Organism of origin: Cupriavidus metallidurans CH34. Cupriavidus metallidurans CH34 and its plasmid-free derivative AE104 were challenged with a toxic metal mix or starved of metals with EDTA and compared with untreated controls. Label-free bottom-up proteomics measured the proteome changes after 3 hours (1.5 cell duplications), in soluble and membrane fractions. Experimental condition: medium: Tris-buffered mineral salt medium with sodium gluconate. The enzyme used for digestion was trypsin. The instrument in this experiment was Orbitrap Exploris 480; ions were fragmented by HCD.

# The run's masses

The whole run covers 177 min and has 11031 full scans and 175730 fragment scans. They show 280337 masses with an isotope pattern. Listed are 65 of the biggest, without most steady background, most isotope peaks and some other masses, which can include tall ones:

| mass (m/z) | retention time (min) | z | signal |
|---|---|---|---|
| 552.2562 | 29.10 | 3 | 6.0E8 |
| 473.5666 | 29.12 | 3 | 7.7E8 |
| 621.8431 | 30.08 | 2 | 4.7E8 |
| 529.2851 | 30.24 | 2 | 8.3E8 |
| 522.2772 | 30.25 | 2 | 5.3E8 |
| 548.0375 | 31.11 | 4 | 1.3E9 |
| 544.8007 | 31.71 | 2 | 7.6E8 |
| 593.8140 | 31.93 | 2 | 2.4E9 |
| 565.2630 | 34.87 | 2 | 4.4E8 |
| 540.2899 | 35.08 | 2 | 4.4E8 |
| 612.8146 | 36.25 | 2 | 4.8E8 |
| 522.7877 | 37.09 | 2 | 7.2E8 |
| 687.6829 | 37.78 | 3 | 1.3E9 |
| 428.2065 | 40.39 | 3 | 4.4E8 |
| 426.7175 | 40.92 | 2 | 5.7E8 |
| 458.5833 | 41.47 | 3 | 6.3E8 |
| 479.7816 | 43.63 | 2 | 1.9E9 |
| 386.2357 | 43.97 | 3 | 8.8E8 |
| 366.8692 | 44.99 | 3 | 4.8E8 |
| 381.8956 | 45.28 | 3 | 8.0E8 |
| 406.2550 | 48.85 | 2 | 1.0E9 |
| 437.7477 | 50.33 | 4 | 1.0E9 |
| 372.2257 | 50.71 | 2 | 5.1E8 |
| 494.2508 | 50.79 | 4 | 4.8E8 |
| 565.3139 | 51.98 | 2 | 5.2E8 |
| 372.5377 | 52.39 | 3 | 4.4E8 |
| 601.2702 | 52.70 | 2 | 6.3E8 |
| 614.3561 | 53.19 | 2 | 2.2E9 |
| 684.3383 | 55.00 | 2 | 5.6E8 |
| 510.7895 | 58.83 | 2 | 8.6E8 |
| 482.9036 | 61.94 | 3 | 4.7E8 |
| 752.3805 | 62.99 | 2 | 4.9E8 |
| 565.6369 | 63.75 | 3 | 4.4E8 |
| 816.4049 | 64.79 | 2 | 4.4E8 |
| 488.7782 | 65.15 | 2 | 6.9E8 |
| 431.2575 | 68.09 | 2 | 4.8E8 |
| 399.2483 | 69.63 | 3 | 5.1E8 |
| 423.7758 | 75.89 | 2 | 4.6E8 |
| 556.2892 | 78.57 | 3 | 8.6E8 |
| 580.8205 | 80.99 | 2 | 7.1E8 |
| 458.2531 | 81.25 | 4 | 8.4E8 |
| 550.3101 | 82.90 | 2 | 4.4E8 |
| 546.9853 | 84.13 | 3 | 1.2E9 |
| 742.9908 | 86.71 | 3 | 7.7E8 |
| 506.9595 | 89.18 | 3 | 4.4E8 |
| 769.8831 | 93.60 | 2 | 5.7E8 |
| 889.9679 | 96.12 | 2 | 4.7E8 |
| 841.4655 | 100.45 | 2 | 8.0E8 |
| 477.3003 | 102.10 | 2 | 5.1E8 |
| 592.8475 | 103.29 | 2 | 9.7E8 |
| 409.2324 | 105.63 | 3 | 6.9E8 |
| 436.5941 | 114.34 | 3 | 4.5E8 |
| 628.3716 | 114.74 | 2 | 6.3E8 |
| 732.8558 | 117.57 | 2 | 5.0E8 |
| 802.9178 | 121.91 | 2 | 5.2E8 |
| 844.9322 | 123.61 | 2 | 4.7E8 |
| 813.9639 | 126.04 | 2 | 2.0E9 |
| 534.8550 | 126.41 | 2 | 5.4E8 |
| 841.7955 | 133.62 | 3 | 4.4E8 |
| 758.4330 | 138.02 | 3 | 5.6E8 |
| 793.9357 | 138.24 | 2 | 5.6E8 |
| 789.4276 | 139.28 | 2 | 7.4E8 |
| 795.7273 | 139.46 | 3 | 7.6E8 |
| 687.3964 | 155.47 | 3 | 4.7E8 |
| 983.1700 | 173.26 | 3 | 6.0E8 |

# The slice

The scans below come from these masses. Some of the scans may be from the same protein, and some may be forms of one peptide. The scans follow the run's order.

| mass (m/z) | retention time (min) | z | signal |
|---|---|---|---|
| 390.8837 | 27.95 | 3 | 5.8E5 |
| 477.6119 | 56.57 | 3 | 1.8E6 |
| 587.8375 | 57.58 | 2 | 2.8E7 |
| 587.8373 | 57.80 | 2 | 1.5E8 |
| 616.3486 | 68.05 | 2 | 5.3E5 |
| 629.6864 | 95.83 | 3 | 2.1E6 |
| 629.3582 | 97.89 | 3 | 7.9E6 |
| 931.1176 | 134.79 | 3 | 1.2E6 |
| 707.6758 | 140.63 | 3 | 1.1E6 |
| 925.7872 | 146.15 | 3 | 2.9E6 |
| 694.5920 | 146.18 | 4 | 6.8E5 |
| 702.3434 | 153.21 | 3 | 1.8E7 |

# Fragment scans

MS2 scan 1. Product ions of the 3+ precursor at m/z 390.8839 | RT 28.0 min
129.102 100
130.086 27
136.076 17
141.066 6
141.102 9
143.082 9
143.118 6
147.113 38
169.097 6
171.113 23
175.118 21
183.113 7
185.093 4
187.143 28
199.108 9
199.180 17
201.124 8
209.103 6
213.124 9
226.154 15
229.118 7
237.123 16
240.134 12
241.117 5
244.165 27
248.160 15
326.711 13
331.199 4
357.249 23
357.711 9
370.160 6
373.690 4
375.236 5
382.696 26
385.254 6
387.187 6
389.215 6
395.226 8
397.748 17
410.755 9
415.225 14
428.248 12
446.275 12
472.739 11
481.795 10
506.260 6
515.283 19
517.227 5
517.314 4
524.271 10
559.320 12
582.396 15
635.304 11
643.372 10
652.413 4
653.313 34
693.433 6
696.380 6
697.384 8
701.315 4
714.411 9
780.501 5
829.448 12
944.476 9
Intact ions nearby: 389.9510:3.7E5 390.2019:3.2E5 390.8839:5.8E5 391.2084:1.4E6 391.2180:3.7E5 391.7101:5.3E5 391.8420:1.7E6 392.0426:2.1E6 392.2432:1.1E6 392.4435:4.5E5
Assigned peaks: y1+ at 147.11; y2+ at 244.17; y3+ at 331.20; y4+ at 428.25; y5+ at 515.28; y6+ at 643.37; y7+ at 714.41; y7++ at 357.71; y8+ at 829.45; y8++ at 415.23; y9+ at 944.48; y9++ at 472.74; y1-H2O+ at 129.10; y1-NH3+ at 130.09; y2-H2O+ at 226.15; y7-NH3+ at 697.38; a2+ at 199.18
Sequence: LLDN[Deamidated]AKSPSPK
ID confidence: near certain, 99%
Could also be: none in contention
From: Isocitrate dehydrogenase [NADP] (icdA, Q1LGX5)

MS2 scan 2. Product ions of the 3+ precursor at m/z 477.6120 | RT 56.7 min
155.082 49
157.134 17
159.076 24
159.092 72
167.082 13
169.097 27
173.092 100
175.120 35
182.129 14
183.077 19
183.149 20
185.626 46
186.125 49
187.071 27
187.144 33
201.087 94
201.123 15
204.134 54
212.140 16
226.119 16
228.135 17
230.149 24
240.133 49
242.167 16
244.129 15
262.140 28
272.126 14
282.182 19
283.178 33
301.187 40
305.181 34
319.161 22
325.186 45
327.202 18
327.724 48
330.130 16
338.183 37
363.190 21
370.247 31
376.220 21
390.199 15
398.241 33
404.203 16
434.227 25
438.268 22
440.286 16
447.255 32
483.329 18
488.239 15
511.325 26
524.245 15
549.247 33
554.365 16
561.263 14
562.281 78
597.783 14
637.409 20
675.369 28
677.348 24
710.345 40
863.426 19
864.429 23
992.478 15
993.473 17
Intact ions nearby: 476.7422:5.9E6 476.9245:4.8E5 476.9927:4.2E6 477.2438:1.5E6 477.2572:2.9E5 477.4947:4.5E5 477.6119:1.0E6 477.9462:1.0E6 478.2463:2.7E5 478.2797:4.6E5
Assigned peaks: y2+ at 204.13; y3+ at 305.18; y4+ at 376.22; y5+ at 447.26; y6+ at 562.28; y7+ at 675.37; y7++ at 338.18; b3+ at 370.25; b3++ at 185.63; b4+ at 483.33; b4++ at 242.17; b5+ at 554.37; y2-H2O+ at 186.13; b2-NH3+ at 240.13; internal AAT-H2O at 226.12; internal AAT at 244.13
Sequence: AK[Carbamidomethyl]ILATTLDAATGK
ID confidence: toss-up, 50%
Could also be: [Carbamidomethyl]-AKILATTLDAATGK (long shot, 25%)
From: Isocitrate dehydrogenase [NADP] (icdA, Q1LGX5), if the peptide is right

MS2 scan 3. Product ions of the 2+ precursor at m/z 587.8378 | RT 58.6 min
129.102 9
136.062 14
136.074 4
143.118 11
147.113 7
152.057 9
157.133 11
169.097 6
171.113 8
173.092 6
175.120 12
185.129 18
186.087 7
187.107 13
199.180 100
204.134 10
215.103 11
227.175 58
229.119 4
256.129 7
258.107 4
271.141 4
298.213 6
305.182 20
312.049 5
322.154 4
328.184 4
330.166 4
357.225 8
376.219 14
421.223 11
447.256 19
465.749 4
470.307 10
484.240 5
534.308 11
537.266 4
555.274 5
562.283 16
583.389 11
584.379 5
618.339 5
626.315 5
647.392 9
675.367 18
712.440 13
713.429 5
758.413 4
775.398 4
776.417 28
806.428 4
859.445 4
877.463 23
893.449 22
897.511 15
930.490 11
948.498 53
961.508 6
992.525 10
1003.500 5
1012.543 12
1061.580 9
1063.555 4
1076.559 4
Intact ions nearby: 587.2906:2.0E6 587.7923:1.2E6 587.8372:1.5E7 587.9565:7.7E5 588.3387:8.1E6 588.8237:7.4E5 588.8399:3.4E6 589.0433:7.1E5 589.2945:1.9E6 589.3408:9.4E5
Assigned peaks: y1+ at 147.11; y2+ at 204.13; y3+ at 305.18; y4+ at 376.22; y5+ at 447.26; y6+ at 562.28; y7+ at 675.37; y8+ at 776.42; y9+ at 877.46; y10+ at 948.50; y11+ at 1061.58; b2+ at 227.18; b3+ at 298.21; y1-H2O+ at 129.10; y2-NH3+ at 187.11; y9-H2O+ at 859.45; y10-H2O+ at 930.49; y10-H2O++ at 465.75; a2+ at 199.18; internal AT at 173.09; internal LD at 229.12; internal DAA at 258.11; internal TLD at 330.17
Sequence: ILATTLDAATGK
ID confidence: near certain, 99%
Could also be: none in contention
From: Isocitrate dehydrogenase [NADP] (icdA, Q1LGX5)
Looks chimeric with: IAVSSTMGVGVR (2+, m/z 588.82): y1+ at 175.12; b2+ at 185.13; y6+ at 618.34; y9+ at 893.45; y10+ at 992.53; y11+ at 1063.56

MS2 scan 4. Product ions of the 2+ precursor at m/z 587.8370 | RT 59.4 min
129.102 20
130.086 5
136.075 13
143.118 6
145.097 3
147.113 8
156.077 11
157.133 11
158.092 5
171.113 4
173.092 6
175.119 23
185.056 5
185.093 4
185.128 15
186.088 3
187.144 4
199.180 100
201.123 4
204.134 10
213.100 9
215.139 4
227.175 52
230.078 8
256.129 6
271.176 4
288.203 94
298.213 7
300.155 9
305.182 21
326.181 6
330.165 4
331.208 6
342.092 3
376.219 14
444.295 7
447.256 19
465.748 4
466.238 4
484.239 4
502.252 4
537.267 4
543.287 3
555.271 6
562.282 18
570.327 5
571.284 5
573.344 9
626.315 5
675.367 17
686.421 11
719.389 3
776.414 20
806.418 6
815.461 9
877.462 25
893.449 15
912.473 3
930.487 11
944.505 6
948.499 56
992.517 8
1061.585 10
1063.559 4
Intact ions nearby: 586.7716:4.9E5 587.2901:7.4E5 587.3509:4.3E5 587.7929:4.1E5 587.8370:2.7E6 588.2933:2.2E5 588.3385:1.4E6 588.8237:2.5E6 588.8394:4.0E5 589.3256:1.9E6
The same precursor as scan 3. The peaks in common include scan 3's y4+, y5+, y6+, y7+, y8+, y9+, y10+ and y11+.
Assigned peaks: y1+ at 147.11; y2+ at 204.13; y3+ at 305.18; y4+ at 376.22; y5+ at 447.26; y6+ at 562.28; y7+ at 675.37; y8+ at 776.41; y9+ at 877.46; y10+ at 948.50; y11+ at 1061.59; b2+ at 227.18; b3+ at 298.21; y1-H2O+ at 129.10; y1-NH3+ at 130.09; y10-H2O+ at 930.49; y10-H2O++ at 465.75; y10-NH3++ at 466.24; a2+ at 199.18; internal AT-CO at 145.10; internal AT at 173.09; internal TL-CO at 187.14; internal TL at 215.14; internal LDA at 300.16; internal TLD at 330.17
Sequence: ILATTLDAATGK
ID confidence: near certain, 99%
Could also be: none in contention
From: Isocitrate dehydrogenase [NADP] (icdA, Q1LGX5)
Looks chimeric with: IAVSSTMGVGVR (2+, m/z 588.82): y1+ at 175.12; b2+ at 185.13; y3+ at 331.21; y7+ at 719.39; y8+ at 806.42; y9+ at 893.45; y10+ at 992.52; y11+ at 1063.56

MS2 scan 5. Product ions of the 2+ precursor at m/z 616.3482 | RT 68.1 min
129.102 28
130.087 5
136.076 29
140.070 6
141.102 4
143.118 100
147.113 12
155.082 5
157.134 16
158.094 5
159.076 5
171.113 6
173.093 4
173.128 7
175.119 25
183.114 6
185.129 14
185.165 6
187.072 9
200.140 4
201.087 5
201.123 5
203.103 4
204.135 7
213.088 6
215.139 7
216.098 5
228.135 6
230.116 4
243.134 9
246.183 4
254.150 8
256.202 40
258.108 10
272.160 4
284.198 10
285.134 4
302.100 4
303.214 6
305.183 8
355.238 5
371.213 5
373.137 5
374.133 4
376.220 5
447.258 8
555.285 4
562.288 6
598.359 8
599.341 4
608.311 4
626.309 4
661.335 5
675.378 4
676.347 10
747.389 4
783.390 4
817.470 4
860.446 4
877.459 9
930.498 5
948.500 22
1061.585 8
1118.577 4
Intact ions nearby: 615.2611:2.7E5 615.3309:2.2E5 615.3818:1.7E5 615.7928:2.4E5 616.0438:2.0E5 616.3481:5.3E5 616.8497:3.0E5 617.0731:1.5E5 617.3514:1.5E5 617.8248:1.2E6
Relative to scan 3, this peptide measures about 57.02 Da heavier. Shared peaks include that scan's y2+, y3+, y4+, y5+, y6+, y9+, y10+ and y11+. Shifted by that mass: that scan's b2+ to 284.20, b3+ to 355.24.
Assigned peaks: y1+ at 147.11; y2+ at 204.14; y3+ at 305.18; y4+ at 376.22; y5+ at 447.26; y6+ at 562.29; y9+ at 877.46; y10+ at 948.50; y11+ at 1061.59; b1+ at 171.11; b2+ at 284.20; b3+ at 355.24; y1-H2O+ at 129.10; y1-NH3+ at 130.09; y9-NH3+ at 860.45; y10-H2O+ at 930.50; a1+ at 143.12; a2+ at 256.20; internal AT-H2O at 155.08; internal LA-CO at 157.13; internal TG at 159.08; internal AT at 173.09; internal LA at 185.13; internal DA at 187.07; internal TT at 203.10; internal TL at 215.14; internal ATG at 230.12; internal DAA at 258.11
Sequence: [Carbamidomethyl]-ILATTLDAATGK
ID confidence: very likely, 90%
Could also be: none in contention
From: Isocitrate dehydrogenase [NADP] (icdA, Q1LGX5)

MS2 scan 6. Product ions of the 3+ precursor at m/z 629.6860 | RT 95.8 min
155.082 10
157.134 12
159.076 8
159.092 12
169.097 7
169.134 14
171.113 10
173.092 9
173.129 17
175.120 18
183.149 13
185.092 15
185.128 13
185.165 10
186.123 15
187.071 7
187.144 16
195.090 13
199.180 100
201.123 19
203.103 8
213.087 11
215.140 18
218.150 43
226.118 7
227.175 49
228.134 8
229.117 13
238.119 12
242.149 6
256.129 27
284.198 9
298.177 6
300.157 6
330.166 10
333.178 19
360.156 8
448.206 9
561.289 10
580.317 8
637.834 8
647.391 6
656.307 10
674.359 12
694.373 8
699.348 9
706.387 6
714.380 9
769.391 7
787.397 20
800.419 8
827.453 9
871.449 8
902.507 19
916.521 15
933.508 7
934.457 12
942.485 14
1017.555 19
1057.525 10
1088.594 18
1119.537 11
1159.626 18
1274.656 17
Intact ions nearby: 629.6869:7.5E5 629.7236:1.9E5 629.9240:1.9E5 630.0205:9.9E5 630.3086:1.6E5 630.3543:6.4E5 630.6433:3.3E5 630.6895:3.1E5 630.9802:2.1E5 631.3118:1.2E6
Assigned peaks: y2+ at 218.15; y9+ at 1017.56; y10+ at 1088.59; y11+ at 1159.63; y11++ at 580.32; y12+ at 1274.66; y12++ at 637.83; y13++ at 694.37; b2+ at 227.18; y2-NH3+ at 201.12; a2+ at 199.18; internal LDA at 300.16; internal TLD at 330.17
Sequence: ILATTLDAATGK[Carboxymethyl]LLDNAK
ID confidence: long shot, 35%
Could also be: none in contention
From: Isocitrate dehydrogenase [NADP] (icdA, Q1LGX5), if the peptide is right

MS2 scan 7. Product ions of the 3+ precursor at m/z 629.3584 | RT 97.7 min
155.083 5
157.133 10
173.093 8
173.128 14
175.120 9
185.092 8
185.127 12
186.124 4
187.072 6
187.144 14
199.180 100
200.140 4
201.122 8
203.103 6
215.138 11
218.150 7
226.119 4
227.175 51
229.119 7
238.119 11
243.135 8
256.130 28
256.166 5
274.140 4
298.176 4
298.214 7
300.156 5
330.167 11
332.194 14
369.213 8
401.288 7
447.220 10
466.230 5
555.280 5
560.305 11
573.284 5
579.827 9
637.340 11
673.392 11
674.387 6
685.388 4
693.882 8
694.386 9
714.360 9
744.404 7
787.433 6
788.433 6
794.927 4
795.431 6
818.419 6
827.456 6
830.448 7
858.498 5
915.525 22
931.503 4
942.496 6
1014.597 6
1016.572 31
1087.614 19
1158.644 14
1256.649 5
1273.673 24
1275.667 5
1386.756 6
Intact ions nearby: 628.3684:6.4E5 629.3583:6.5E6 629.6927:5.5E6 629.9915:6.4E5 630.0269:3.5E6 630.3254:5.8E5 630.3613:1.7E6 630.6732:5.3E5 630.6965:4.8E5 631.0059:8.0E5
Against scan 3, this peptide measures about 711.39 Da heavier. Shared peaks include scan 3's b2+ and b3+. Moved by the same mass: that scan's y1+ to 858.50 (y7+ here), y2+ to 915.53 (y8+ here), y3+ to 1016.57 (y9+ here), y4+ to 1087.61 (y10+ here), y5+ to 1158.64 (y11+ here).
Assigned peaks: y2+ at 218.15; y3+ at 332.19; y4+ at 447.22; y5+ at 560.31; y6+ at 673.39; y7+ at 858.50; y8+ at 915.53; y9+ at 1016.57; y10+ at 1087.61; y11+ at 1158.64; y11++ at 579.83; y12+ at 1273.67; y12++ at 637.34; y13+ at 1386.76; y13++ at 693.88; y14++ at 744.40; y15++ at 794.93; y16++ at 830.45; b2+ at 227.18; b3+ at 298.21; y2-H2O+ at 200.14; y2-NH3+ at 201.12; y12-NH3+ at 1256.65; a2+ at 199.18; internal AT-H2O at 155.08; internal LA-CO at 157.13; internal AT at 173.09; internal TT-H2O at 185.09; internal LA at 185.13; internal DA at 187.07; internal TL-CO at 187.14; internal TT at 203.10; internal TL at 215.14; internal LD at 229.12; internal ATT-H2O at 256.13; internal ATT at 274.14; internal LDA at 300.16; internal TLD at 330.17; y13++ isotope at 694.39; y15++ isotope at 795.43
Sequence: ILATTLDAATGK[Carbamidomethyl]LLDNAK
ID confidence: very likely, 90%
Could also be: none in contention
From: Isocitrate dehydrogenase [NADP] (icdA, Q1LGX5)

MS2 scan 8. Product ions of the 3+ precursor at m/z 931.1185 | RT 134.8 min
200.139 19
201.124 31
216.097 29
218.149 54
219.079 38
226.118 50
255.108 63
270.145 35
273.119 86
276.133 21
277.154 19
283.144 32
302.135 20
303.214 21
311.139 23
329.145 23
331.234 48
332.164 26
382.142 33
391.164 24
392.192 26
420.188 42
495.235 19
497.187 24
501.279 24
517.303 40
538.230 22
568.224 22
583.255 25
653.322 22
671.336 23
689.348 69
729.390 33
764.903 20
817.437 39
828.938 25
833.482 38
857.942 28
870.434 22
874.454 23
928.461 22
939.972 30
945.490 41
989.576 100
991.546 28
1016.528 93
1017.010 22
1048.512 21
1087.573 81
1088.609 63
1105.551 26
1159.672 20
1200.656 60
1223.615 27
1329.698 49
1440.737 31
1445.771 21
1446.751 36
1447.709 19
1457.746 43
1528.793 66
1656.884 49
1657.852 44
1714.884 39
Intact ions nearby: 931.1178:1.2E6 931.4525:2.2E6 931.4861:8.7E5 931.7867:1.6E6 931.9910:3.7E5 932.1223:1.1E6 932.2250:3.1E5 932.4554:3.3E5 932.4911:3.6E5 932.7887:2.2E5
Assigned peaks: y2+ at 218.15; y3+ at 331.23; y5+ at 517.30; y7+ at 689.35; y8+ at 817.44; y9+ at 945.49; y10+ at 1016.53; y11+ at 1087.57; y12+ at 1200.66; y13+ at 1329.70; y14+ at 1457.75; y14++ at 729.39; y15+ at 1528.79; y15++ at 764.90; y16+ at 1714.88; y16++ at 857.94; y19++ at 1048.51; b3+ at 273.12; b4+ at 420.19; b5+ at 583.26; y2-H2O+ at 200.14; y2-NH3+ at 201.12; y7-H2O+ at 671.34; y9-NH3+ at 928.46; y14-NH3+ at 1440.74; b3-H2O+ at 255.11; a4+ at 392.19; internal SQ at 216.10; internal AM[Oxidation] at 219.08; internal QF at 276.13; internal YL at 277.15; internal FY-CO at 283.14; internal FY at 311.14; internal AQE at 329.15; internal LAM[Oxidation] at 332.16; internal AM[Oxidation]Y at 382.14; internal M[Oxidation]YW at 497.19; internal AM[Oxidation]YW at 568.22
Sequence: GSQFYLAM[Oxidation]YWAQELAAQKGDADLAK
ID confidence: near certain, 99%
Could also be: none in contention
From: Isocitrate dehydrogenase [NADP] (icdA, Q1LGX5)

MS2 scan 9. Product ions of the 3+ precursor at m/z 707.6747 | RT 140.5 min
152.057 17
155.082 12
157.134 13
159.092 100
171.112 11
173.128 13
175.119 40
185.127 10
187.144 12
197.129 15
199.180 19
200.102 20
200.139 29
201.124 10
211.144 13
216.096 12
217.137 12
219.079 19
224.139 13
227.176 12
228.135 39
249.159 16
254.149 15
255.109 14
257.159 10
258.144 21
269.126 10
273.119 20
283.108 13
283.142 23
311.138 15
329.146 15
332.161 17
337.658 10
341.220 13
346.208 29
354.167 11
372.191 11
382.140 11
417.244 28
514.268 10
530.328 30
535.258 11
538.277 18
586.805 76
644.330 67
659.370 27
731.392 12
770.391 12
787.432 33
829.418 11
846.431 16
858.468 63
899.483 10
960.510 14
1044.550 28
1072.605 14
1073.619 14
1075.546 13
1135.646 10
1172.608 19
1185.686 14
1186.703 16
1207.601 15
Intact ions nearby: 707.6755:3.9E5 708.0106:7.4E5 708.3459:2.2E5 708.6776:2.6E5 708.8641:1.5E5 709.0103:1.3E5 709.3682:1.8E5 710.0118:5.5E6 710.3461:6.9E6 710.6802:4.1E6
Relative to scan 8, this peptide measures about 670.33 Da lighter. Recurring here: scan 8's b3+. Moved by the same mass: that scan's y11+ to 417.24 (y4+ here), y12+ to 530.33 (y5+ here), y13+ to 659.37 (y6+ here), y14+ to 787.43 (y7+ here), y15+ to 858.47 (y8+ here).
Assigned peaks: y3+ at 346.21; y4+ at 417.24; y5+ at 530.33; y6+ at 659.37; y7+ at 787.43; y8+ at 858.47; y9+ at 1044.55; y10+ at 1207.60; b3+ at 273.12; y2-NH3+ at 258.14; y5-NH3++ at 257.16; y7-NH3+ at 770.39; y9-NH3++ at 514.27; b3-H2O+ at 255.11; internal AQE at 329.15; internal LAM[Oxidation] at 332.16; internal AM[Oxidation]Y at 382.14; W immonium at 159.09
Sequence: GSQFYLAM[Oxidation]YWAQELAAQK
ID confidence: near certain, 99%
Could also be: none in contention
From: Isocitrate dehydrogenase [NADP] (icdA, Q1LGX5)

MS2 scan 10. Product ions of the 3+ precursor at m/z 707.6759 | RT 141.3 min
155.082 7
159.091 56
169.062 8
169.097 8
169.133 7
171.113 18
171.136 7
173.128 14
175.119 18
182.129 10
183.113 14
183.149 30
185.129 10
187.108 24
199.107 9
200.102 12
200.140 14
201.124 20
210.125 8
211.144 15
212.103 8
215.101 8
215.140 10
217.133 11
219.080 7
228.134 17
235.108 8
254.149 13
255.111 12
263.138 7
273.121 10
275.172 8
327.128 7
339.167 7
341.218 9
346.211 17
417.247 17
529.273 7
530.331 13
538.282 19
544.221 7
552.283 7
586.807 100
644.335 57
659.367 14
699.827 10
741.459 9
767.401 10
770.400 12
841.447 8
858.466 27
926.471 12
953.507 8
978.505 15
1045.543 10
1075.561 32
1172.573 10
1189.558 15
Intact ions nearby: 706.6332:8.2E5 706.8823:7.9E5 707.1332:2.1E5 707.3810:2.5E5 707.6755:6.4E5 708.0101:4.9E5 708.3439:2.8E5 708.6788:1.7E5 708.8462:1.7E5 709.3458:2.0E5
Same precursor as scan 9. Shared peaks include that scan's b3+, y3+, y4+, y5+, y6+ and y8+.
Assigned peaks: y2+ at 275.17; y3+ at 346.21; y4+ at 417.25; y5+ at 530.33; y6+ at 659.37; y8+ at 858.47; b3+ at 273.12; y7-NH3+ at 770.40; y8-NH3+ at 841.45; b3-H2O+ at 255.11; internal QFYL at 552.28; W immonium at 159.09
Sequence: GSQFYLAM[Oxidation]YWAQELAAQK
ID confidence: very likely, 90%
Could also be: none in contention
From: Isocitrate dehydrogenase [NADP] (icdA, Q1LGX5)

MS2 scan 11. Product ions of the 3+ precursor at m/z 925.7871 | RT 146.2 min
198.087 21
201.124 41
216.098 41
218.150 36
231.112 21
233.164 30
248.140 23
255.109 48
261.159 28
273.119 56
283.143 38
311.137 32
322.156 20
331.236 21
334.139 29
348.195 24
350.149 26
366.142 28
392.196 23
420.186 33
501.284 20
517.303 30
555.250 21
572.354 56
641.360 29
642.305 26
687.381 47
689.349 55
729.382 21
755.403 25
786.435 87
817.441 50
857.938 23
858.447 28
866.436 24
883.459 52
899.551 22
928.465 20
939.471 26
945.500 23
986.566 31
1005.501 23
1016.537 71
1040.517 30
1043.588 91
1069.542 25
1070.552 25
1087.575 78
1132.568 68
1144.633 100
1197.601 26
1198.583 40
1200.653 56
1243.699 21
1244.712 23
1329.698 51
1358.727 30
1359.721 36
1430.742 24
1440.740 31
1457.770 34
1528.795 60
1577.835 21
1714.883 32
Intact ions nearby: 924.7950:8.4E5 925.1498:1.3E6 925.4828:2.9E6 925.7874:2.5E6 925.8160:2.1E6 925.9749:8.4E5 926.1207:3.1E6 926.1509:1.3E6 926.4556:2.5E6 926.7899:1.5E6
Against scan 8, the neutral mass is about 15.99 Da lighter. Recurring here: that scan's y11+, y12+, y13+, y14+, y14++, y15+, y16+ and y16++. Shifted by that mass, divided by the ion's charge: that scan's y19++ to 1040.52.
Assigned peaks: y2+ at 218.15; y3+ at 331.24; y5+ at 517.30; y7+ at 689.35; y8+ at 817.44; y9+ at 945.50; y10+ at 1016.54; y11+ at 1087.58; y12+ at 1200.65; y13+ at 1329.70; y14+ at 1457.77; y14++ at 729.38; y15+ at 1528.80; y16+ at 1714.88; y16++ at 857.94; y17++ at 939.47; y19++ at 1040.52; b3+ at 273.12; b4+ at 420.19; y2-NH3+ at 201.12; y9-NH3+ at 928.47; y11-NH3+ at 1070.55; y14-NH3+ at 1440.74; b3-H2O+ at 255.11; internal SQ-H2O at 198.09; internal SQ at 216.10; internal FY-CO at 283.14; internal FY at 311.14; internal YW-CO at 322.16; internal YLA at 348.20; internal YW at 350.15; y16++ isotope at 858.45
Sequence: GSQFYLAMYWAQELAAQKGDADLAK
ID confidence: near certain, 99%
Could also be: none in contention
From: Isocitrate dehydrogenase [NADP] (icdA, Q1LGX5)

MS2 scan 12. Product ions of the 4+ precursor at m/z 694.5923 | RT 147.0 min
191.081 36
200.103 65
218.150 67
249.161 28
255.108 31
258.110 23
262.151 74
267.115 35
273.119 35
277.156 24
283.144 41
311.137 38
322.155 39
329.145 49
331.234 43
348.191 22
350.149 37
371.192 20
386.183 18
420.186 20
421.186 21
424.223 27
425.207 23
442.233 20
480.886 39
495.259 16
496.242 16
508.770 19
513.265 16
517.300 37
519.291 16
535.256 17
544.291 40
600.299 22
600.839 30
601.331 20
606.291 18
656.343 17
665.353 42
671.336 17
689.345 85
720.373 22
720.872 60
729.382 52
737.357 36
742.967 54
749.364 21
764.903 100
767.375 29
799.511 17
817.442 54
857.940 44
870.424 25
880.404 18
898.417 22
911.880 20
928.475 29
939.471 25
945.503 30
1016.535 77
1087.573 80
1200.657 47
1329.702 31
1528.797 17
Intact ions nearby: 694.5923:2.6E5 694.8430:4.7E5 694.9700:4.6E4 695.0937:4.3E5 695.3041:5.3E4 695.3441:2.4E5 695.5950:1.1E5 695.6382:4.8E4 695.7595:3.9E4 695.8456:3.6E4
Same neutral mass as scan 11, in a different charge state. Shared peaks include that scan's y10+, y11+, y12+, y13+, y14++, y15+, y16++ and y17++.
Assigned peaks: y2+ at 218.15; y3+ at 331.23; y5+ at 517.30; y7+ at 689.35; y8+ at 817.44; y9+ at 945.50; y10+ at 1016.54; y10++ at 508.77; y11+ at 1087.57; y11++ at 544.29; y12+ at 1200.66; y12++ at 600.84; y13+ at 1329.70; y13++ at 665.35; y14++ at 729.38; y15+ at 1528.80; y15++ at 764.90; y16++ at 857.94; y17++ at 939.47; b3+ at 273.12; b4+ at 420.19; b7+ at 767.38; b8+ at 898.42; y7-H2O+ at 671.34; y9-NH3+ at 928.48; y13-H2O++ at 656.34; y14-H2O++ at 720.37; y14-NH3++ at 720.87; b3-H2O+ at 255.11; b7-H2O+ at 749.36; b8-H2O+ at 880.40; internal AQ at 200.10; internal YL-CO at 249.16; internal QE at 258.11; internal YL at 277.16; internal FY-CO at 283.14; internal FY at 311.14; internal YW-CO at 322.16; internal AQE at 329.15; internal YLA at 348.19; internal YW at 350.15; internal QEL at 371.19; internal WAQ at 386.18; internal YWA at 421.19; internal FYL at 424.22; internal FYLA at 495.26
Sequence: GSQFYLAMYWAQELAAQKGDADLAK
ID confidence: near certain, 99%
Could also be: none in contention
From: Isocitrate dehydrogenase [NADP] (icdA, Q1LGX5)

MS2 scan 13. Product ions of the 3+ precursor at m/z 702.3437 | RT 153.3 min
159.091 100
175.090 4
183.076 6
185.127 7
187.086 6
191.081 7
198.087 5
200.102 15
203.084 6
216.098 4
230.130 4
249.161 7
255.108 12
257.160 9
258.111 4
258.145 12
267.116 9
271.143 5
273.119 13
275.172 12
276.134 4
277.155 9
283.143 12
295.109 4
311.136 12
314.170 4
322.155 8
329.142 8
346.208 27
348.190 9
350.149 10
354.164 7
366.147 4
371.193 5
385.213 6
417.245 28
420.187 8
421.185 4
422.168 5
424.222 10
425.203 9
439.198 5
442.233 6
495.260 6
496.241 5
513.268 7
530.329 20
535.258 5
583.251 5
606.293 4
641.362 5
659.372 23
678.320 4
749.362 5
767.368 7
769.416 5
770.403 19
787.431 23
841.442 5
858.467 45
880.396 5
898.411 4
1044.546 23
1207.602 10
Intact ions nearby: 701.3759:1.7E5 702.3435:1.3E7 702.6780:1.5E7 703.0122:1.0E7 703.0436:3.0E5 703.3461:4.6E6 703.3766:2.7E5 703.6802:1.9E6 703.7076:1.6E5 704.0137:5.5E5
Compared with scan 9, this peptide measures about 15.99 Da lighter. Shared peaks include that scan's y3+, y4+, y5+, y6+, y7+, y8+, y9+ and y10+.
Assigned peaks: y2+ at 275.17; y3+ at 346.21; y4+ at 417.25; y5+ at 530.33; y6+ at 659.37; y7+ at 787.43; y8+ at 858.47; y9+ at 1044.55; y10+ at 1207.60; b3+ at 273.12; b4+ at 420.19; b5+ at 583.25; b7+ at 767.37; b8+ at 898.41; y2-H2O+ at 257.16; y2-NH3+ at 258.15; y6-H2O+ at 641.36; y7-H2O+ at 769.42; y7-NH3+ at 770.40; y7-H2O++ at 385.21; y8-NH3+ at 841.44; b3-H2O+ at 255.11; b6-H2O+ at 678.32; b7-H2O+ at 749.36; b8-H2O+ at 880.40; internal AM-CO at 175.09; internal LA at 185.13; internal SQ-H2O at 198.09; internal AQ at 200.10; internal AM at 203.08; internal SQ at 216.10; internal YL-CO at 249.16; internal MY-CO at 267.12; internal QF at 276.13; internal YL at 277.16; internal FY-CO at 283.14; internal MY at 295.11; internal FY at 311.14; internal ELA at 314.17; internal YW-CO at 322.16; internal AQE at 329.14; internal YLA at 348.19; internal YW at 350.15; internal AMY at 366.15; internal QEL at 371.19; internal YWA at 421.19; internal FYL at 424.22; internal QFY at 439.20; internal AQEL at 442.23; internal FYLA at 495.26; W immonium at 159.09
Sequence: GSQFYLAMYWAQELAAQK
ID confidence: near certain, 99%
Could also be: none in contention
From: Isocitrate dehydrogenase [NADP] (icdA, Q1LGX5)

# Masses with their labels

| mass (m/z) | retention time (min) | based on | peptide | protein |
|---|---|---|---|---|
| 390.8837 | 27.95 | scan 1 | LLDN[Deamidated]AKSPSPK | icdA |
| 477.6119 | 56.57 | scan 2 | AK[Carbamidomethyl]ILATTLDAATGK (only a guess) | icdA, if the peptide is right |
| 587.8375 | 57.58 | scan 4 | ILATTLDAATGK | icdA |
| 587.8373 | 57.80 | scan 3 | ILATTLDAATGK | icdA |
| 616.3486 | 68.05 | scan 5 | [Carbamidomethyl]-ILATTLDAATGK | icdA |
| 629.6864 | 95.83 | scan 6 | ILATTLDAATGK[Carboxymethyl]LLDNAK (only a guess) | icdA, if the peptide is right |
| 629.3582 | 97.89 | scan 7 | ILATTLDAATGK[Carbamidomethyl]LLDNAK | icdA |
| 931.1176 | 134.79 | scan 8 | GSQFYLAM[Oxidation]YWAQELAAQKGDADLAK | icdA |
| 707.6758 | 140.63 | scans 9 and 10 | GSQFYLAM[Oxidation]YWAQELAAQK | icdA |
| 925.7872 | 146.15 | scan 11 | GSQFYLAMYWAQELAAQKGDADLAK | icdA |
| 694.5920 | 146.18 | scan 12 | GSQFYLAMYWAQELAAQKGDADLAK | icdA |
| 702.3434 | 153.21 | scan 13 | GSQFYLAMYWAQELAAQK | icdA |

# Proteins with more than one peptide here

- Scans 1, 3, 4, 5, 7, 8, 9, 10, 11, 12 and 13: 5 peptides of Isocitrate dehydrogenase [NADP] (icdA, Q1LGX5). These scans cover residues 633-655 and 663-687 of its 747 residues. Scans 2 and 6 may belong here too.